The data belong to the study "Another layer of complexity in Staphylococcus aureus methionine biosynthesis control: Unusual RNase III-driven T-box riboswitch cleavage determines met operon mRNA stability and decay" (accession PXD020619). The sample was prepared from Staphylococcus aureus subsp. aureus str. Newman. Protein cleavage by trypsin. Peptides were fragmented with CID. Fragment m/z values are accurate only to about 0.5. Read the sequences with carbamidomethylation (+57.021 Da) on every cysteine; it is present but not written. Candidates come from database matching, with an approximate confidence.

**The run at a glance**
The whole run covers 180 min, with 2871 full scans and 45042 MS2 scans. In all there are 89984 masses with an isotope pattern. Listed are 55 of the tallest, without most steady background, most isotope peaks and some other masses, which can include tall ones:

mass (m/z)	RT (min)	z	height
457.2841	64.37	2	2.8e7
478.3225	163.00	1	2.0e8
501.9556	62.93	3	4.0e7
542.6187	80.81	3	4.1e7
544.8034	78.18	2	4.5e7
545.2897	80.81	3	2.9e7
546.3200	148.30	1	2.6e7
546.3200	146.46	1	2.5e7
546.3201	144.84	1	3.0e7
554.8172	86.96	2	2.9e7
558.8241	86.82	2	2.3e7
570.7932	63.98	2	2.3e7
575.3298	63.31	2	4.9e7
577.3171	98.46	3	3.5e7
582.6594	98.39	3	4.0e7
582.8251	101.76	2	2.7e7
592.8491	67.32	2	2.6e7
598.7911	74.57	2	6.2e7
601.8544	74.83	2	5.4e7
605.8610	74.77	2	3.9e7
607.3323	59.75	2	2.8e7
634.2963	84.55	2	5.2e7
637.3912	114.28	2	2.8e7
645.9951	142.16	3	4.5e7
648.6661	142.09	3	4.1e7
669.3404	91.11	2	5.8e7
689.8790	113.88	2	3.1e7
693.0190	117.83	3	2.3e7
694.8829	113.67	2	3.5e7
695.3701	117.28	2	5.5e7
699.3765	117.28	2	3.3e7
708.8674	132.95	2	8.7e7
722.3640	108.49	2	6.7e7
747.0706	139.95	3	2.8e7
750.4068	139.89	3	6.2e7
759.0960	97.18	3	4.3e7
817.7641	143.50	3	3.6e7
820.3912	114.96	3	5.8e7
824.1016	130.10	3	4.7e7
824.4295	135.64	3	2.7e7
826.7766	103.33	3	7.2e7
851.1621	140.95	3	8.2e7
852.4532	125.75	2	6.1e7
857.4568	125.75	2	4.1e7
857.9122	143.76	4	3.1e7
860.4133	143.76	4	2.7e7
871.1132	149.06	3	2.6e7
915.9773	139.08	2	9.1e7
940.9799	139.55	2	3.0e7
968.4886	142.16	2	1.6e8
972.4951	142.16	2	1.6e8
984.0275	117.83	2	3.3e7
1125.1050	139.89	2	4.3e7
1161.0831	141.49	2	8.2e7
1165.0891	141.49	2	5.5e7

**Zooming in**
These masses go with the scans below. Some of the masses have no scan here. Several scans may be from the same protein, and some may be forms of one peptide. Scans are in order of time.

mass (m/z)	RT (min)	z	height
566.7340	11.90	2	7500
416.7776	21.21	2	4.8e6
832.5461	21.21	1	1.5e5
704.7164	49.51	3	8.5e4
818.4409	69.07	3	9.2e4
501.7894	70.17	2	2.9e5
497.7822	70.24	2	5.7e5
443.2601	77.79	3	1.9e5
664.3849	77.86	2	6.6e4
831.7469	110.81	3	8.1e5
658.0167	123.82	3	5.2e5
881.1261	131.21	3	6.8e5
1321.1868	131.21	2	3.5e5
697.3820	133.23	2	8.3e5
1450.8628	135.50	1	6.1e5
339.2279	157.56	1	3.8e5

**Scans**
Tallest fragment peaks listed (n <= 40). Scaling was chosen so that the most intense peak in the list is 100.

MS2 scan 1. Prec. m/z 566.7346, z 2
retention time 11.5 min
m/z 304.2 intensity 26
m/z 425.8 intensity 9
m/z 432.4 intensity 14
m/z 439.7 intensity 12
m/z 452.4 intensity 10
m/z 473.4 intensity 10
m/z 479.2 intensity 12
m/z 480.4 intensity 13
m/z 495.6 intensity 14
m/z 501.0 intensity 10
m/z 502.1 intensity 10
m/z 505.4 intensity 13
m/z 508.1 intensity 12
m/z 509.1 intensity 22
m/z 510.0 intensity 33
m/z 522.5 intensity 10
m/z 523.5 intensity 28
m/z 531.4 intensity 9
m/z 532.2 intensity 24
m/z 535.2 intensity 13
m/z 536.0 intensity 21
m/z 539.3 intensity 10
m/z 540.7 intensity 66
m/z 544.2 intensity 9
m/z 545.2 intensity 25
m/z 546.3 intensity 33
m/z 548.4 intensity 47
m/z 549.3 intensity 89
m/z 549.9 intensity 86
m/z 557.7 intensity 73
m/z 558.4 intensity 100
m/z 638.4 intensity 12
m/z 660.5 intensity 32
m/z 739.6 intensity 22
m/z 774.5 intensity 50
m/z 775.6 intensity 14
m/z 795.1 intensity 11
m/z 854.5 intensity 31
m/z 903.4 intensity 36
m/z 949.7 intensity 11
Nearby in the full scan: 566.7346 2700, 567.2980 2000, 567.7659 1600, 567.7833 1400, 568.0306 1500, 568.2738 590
Assignments: prec-H2O++ at 557.7; y6 at 774.5; y7 at 903.4; y4 at 546.3; y5 at 660.5; y2 at 304.2; y6 M+1 at 775.6; y3 at 432.4; b4 at 473.4; y7++ at 452.4
What it could be:
#1 N(+0.98)NENNNQER - tentative, 50%
#2 NN(+0.98)ENNNQER - tentative, 45%
Source protein: Alkaline shock protein 23 (asp23, P0A0P8)

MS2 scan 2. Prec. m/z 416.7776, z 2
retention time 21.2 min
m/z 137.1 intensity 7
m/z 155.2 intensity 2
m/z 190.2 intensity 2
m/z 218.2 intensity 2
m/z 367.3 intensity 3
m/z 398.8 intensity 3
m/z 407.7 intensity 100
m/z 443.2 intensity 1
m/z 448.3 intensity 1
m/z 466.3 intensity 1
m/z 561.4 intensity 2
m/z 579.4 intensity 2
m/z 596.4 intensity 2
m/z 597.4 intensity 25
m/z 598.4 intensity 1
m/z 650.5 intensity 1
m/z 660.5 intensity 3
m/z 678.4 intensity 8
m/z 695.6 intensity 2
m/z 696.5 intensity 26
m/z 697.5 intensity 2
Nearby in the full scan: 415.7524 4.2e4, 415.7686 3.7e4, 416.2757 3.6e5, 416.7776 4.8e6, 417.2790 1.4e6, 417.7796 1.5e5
Assignments: prec-H2O++ at 407.7; y6 at 696.5; y5 at 597.4; y1-H2O at 137.1; b6-H2O at 660.5; y3 at 367.3; y1 at 155.2; b5-H2O at 561.4; y6 M+1 at 697.5; b2-H2O at 218.2; b4-H2O at 448.3; b4 at 466.3; y5 M+1 at 598.4
What it could be:
#1 K(+8.01)VTELVK(+8.01) - confident, 99%
Source protein: Alkaline shock protein 23 (asp23, P0A0P8)

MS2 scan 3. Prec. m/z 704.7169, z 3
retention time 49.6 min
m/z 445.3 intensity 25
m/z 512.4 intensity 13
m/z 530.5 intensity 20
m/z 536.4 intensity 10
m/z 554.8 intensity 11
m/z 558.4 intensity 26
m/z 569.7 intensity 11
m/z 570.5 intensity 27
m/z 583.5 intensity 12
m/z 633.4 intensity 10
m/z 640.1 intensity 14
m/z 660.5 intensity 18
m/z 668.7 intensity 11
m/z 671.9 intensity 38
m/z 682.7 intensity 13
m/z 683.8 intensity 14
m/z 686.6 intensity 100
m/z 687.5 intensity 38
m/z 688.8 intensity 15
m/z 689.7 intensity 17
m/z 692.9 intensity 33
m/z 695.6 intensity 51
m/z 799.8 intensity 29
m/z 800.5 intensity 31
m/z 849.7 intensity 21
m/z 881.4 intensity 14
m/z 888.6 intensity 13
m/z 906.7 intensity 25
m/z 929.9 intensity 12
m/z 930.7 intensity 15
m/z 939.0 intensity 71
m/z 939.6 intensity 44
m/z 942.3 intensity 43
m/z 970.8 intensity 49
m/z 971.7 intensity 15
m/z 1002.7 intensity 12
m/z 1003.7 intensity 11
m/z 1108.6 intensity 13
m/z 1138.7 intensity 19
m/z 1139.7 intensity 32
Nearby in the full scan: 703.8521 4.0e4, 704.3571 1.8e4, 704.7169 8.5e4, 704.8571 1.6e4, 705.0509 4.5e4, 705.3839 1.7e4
Assignments: y16++ at 939.0; b17-H2O++ at 970.8; y17+++ at 671.9; y7 at 849.7; b12++ at 688.8; y11++ at 640.1; y15++ at 881.4; y13+++ at 512.4; y10++ at 583.5
What it could be:
#1 VK(+8.01)DNLQQISTQINDK(+8.01)SEK(+8.01) - leaning, 80%
Source protein: Pyridoxal phosphate homeostasis protein (NWMN_1098, A0A0H3K8A7), if the peptide is right

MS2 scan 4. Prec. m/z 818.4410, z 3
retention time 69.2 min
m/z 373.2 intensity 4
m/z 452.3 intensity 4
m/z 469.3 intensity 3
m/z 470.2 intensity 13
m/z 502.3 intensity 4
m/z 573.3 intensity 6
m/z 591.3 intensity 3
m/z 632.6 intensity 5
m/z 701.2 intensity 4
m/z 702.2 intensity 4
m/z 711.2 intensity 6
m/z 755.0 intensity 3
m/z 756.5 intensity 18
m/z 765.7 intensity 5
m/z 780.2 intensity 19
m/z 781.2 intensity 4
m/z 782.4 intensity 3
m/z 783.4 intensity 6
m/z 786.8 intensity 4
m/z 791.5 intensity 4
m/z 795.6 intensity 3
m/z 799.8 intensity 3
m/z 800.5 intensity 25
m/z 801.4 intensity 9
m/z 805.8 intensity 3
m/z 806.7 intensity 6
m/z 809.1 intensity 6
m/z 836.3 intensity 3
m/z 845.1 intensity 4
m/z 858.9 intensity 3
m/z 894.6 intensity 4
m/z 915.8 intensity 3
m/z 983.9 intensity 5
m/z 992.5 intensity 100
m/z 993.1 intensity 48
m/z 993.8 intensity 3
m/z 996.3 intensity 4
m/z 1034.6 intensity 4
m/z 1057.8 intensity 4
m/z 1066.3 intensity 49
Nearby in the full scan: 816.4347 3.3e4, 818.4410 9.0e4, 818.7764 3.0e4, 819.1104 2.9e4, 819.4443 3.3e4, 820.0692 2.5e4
Assignments: none
What it could be: unidentified

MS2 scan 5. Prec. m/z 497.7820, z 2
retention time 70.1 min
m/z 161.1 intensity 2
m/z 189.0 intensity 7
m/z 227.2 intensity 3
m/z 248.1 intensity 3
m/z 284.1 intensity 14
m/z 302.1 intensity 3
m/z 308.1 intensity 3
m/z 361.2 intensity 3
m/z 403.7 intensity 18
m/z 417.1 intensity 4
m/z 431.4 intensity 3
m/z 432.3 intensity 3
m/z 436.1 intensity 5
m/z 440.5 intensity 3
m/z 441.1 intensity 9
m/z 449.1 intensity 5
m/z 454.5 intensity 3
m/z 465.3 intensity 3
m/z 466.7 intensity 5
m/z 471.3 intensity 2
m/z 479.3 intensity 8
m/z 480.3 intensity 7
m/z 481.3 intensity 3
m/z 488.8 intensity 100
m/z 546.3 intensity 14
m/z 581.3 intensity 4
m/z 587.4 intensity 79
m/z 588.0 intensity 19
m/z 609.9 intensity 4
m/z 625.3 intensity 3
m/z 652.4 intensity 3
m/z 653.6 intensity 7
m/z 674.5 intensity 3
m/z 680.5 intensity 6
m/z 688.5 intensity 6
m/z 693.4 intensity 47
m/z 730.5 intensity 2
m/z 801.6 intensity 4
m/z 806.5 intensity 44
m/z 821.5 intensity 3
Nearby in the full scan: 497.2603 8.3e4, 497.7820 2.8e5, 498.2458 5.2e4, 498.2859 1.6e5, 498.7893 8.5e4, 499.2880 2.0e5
Assignments: prec-H2O++ at 488.8; y6 at 693.4; y7 at 806.5; y7++ at 403.7; y5 at 546.3; b3-H2O at 284.1; b2 at 189.0; y2 at 248.1; b3 at 302.1; y3 at 361.2; y4 at 432.3; b7-NH3 at 730.5; a2 at 161.1
What it could be:
#1 STLFNAITK - confident, 99%
Source protein: Ribosome-binding ATPase YchF (ychF, A0A0H3K6X1)

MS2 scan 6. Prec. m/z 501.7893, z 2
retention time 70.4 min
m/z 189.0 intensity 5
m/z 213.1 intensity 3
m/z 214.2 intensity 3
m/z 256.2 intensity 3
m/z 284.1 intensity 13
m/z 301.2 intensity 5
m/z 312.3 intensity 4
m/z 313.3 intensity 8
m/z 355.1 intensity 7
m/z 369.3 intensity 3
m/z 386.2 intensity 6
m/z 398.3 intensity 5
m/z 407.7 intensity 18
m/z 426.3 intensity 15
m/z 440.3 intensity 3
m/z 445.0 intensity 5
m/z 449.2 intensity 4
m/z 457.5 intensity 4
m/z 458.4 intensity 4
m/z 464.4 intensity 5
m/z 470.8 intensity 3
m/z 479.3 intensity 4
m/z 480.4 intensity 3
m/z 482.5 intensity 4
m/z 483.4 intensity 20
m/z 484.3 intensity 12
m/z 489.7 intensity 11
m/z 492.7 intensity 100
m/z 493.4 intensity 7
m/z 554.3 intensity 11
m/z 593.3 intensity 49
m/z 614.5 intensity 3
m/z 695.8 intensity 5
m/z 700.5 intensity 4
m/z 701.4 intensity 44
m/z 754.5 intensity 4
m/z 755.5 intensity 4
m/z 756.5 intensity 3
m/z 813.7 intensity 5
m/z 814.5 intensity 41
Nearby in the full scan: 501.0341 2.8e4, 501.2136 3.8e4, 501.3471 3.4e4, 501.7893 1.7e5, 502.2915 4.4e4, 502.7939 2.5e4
Relative to scan 5, this peptide measures about 8.01 Da heavier. The peaks in common include that scan's b2. Moved by the same mass: scan 5's y2 to 256.2, y3 to 369.3, y4 to 440.3, y5 to 554.3, y6 to 701.4.
Assignments: prec-H2O++ at 492.7; y6 at 701.4; y7 at 814.5; y7++ at 407.7; b3-H2O at 284.1; y5 at 554.3; b2 at 189.0; b4 at 449.2; y8++ at 458.4; y4 at 440.3; y2 at 256.2; y3 at 369.3
What it could be:
#1 STLFNAITK(+8.01) - confident, 99%
Source protein: Ribosome-binding ATPase YchF (ychF, A0A0H3K6X1)

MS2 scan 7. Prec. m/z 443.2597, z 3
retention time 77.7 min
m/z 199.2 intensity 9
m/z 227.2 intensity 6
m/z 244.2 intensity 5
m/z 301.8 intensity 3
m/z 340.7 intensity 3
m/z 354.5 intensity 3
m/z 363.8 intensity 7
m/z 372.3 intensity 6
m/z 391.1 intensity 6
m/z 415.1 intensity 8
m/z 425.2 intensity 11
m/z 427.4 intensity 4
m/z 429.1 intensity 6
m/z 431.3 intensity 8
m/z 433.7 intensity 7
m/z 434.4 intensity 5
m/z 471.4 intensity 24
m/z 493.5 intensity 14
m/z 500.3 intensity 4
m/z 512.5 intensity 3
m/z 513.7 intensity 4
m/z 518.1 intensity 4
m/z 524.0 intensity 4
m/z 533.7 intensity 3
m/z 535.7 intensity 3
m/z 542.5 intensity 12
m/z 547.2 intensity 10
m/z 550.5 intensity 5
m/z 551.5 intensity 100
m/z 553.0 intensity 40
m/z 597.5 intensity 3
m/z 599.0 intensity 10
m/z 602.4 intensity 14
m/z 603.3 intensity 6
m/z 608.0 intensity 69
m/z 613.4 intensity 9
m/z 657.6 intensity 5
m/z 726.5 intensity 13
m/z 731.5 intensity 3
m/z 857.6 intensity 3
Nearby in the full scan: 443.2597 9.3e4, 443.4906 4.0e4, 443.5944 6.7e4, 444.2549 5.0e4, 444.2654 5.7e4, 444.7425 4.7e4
Assignments: y9++ at 551.5; y10++ at 608.0; y4 at 471.4; y5 at 602.4; b6 at 726.5; y9-H2O++ at 542.5; y10-H2O++ at 599.0; a2 at 199.2; b6++ at 363.8; y5 M+1 at 603.3; y3 at 372.3; y2 at 244.2; b7 at 857.6; y6 at 731.5; y5++ at 301.8; b5 at 597.5
What it could be:
#1 LLKLEEMVQPK - fairly confident, 85%
#2 LIKLEEMVQPK - doubtful, 15%
Source protein: Ribosome-binding ATPase YchF (ychF, A0A0H3K6X1)

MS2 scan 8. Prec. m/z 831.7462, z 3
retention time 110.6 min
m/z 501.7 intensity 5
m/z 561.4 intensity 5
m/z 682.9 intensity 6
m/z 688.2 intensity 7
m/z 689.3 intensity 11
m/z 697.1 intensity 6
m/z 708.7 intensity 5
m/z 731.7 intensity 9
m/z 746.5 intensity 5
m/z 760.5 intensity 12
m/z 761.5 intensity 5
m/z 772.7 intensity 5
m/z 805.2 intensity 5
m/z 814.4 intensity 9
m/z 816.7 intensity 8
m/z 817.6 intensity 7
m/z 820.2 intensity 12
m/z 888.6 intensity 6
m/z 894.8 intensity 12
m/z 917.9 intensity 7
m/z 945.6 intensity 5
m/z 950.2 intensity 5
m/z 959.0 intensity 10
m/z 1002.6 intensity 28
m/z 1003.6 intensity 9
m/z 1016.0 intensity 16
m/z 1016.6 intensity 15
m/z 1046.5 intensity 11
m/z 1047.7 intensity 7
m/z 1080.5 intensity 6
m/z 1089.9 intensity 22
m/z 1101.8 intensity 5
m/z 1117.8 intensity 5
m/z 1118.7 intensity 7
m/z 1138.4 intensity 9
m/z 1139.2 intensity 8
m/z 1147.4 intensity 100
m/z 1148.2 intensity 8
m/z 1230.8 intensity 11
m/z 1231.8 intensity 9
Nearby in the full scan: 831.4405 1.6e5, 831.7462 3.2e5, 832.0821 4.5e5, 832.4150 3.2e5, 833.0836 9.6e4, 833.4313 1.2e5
Assignments: y19++ at 1147.4; y9 at 1002.6; y18++ at 1089.9; y17++ at 1016.0; y7 at 760.5; y15++ at 894.8; y6 or b6-NH3 at 689.3; y16++ at 959.0; y9 M+1 at 1003.6; b11++ at 697.1; y8 at 888.6; y12++ at 708.7; b12++ at 746.5; y5 at 561.4; y13++ at 772.7; y7 M+1 at 761.5; y10 at 1101.8
What it could be:
#1 SIDFNEEDQKWVNQAQLLTSK - confident, 99%
Source protein: Ribosome-binding ATPase YchF (ychF, A0A0H3K6X1)

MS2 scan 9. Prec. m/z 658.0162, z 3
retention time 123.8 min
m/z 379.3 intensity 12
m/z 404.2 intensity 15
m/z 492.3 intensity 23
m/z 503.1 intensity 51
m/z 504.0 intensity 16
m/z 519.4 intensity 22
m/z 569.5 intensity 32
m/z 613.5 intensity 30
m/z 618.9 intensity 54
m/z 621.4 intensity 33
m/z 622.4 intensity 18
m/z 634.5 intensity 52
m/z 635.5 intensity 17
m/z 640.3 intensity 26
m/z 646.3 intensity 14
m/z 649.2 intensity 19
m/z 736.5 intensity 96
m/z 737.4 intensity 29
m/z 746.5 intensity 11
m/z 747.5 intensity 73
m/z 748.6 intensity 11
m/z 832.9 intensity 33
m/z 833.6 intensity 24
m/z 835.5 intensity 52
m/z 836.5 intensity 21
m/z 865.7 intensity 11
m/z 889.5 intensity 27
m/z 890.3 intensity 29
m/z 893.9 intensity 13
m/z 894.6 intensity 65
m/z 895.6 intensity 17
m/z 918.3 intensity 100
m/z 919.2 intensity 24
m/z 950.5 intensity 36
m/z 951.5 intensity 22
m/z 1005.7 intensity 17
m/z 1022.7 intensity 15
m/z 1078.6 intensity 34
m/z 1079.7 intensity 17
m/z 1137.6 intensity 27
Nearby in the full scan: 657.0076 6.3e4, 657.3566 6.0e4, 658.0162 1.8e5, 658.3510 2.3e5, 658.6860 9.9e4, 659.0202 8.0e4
Assignments: y16++ at 918.3; b7 at 736.5; y6 at 747.5; y7 at 894.6; y10++ at 618.9; b8 at 835.5; y5 at 634.5; b9 at 950.5; b10 at 1078.6; y14++ at 832.9; b6 at 621.4; y9++ at 569.5; b11++ at 613.5; b7 M+1 at 737.4; y9 at 1137.6; y15++ at 889.5; b5 at 492.3; b9 M+1 at 951.5; y4 at 519.4; b8 M+1 at 836.5; y7 M+1 at 895.6; y5 M+1 at 635.5; y8-NH3 at 1005.7; b10 M+1 at 1079.7; y8 at 1022.7; b4 at 379.3; y6 M+1 at 748.6
What it could be:
#1 HGIALEDVDQFIDDLK(+8.01)K(+8.01) - confident, 99%
Source protein: Pyridoxal phosphate homeostasis protein (NWMN_1098, A0A0H3K8A7)

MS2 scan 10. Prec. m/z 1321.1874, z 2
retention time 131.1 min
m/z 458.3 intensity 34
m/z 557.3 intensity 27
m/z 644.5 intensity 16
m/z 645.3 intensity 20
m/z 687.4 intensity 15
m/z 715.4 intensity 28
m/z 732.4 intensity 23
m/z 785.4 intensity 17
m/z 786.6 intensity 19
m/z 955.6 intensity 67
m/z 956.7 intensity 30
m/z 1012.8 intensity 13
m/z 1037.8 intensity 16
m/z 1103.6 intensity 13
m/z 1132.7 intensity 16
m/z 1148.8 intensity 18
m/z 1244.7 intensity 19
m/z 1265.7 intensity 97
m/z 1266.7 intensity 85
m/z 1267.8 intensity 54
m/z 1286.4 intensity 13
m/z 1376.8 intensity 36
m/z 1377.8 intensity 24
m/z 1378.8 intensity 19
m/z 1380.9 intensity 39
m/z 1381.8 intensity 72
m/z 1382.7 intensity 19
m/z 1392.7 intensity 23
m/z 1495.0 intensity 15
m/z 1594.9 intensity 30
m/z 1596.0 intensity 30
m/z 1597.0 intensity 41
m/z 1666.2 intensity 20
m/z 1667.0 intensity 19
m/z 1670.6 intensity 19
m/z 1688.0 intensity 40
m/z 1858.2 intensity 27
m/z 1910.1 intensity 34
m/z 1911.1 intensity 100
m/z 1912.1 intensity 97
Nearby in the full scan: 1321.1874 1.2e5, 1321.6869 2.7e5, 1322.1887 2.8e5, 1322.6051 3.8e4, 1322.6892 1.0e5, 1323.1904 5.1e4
Assignments: y12 at 1265.7; y12 M+1 at 1266.7; y9 at 955.6; y13 at 1380.9; b14 at 1376.8; y4 at 458.3; y18 at 1910.1; y9 M+1 at 956.7; y15 at 1594.9; y15 M+1 at 1596.0; b8-NH3 at 715.4; y5 at 557.3; b14 M+1 at 1377.8; b8 at 732.4; b13-NH3 at 1244.7; b12 at 1148.8; y7 at 785.4
What it could be:
#1 AGALAANYPFATIDPNVGIVEVPDAR - fairly confident, 90%
Source protein: Ribosome-binding ATPase YchF (ychF, A0A0H3K6X1)

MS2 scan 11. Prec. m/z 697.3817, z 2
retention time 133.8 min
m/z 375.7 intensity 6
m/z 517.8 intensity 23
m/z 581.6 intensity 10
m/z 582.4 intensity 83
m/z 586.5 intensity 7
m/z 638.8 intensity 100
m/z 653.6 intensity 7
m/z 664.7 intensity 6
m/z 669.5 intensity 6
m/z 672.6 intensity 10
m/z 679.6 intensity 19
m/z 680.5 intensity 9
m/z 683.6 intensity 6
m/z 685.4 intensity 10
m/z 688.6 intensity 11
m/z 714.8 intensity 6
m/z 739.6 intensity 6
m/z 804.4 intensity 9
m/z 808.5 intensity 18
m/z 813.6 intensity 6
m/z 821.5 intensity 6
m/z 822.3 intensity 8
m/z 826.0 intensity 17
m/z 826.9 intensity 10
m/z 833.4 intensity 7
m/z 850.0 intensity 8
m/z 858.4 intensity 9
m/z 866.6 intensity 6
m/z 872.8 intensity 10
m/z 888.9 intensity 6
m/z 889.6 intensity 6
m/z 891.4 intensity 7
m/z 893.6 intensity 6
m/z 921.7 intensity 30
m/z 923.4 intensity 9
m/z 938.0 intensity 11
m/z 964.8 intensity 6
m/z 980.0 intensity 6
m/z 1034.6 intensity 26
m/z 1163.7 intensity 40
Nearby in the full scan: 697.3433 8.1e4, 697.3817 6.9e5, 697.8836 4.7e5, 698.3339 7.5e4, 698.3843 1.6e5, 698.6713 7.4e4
Assignments: none
What it could be: no peptide assigned

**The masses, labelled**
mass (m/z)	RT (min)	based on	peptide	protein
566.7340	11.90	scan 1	N(+0.98)NENNNQER (site uncertain)	asp23
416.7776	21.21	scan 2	K(+8.01)VTELVK(+8.01)	asp23
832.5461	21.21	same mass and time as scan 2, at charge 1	K(+8.01)VTELVK(+8.01)	asp23
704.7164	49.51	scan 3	VK(+8.01)DNLQQISTQINDK(+8.01)SEK(+8.01) (uncertain)	Pyridoxal phosphate homeostasis protein (A0A0H3K8A7), if the peptide is right
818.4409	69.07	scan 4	unknown	-
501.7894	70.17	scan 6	STLFNAITK(+8.01)	ychF
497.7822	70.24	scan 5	STLFNAITK	ychF
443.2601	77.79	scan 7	LLKLEEMVQPK	ychF
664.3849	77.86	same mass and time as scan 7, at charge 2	LLKLEEMVQPK	ychF
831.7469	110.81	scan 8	SIDFNEEDQKWVNQAQLLTSK	ychF
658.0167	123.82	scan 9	HGIALEDVDQFIDDLK(+8.01)K(+8.01)	Pyridoxal phosphate homeostasis protein (A0A0H3K8A7)
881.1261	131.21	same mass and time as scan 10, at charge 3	AGALAANYPFATIDPNVGIVEVPDAR	ychF
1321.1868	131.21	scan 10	AGALAANYPFATIDPNVGIVEVPDAR	ychF
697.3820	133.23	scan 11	unknown	-
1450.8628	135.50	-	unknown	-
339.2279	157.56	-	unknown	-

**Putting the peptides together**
- Scans 1 and 2: 2 peptides of Alkaline shock protein 23 (asp23, P0A0P8). These scans cover residues 117-123 and 157-165 of its 169 residues.
- Scans 5, 6, 7, 8 and 10: 4 peptides of Ribosome-binding ATPase YchF (ychF, A0A0H3K6X1). These scans cover residues 16-61 and 180-200 of its 365 residues.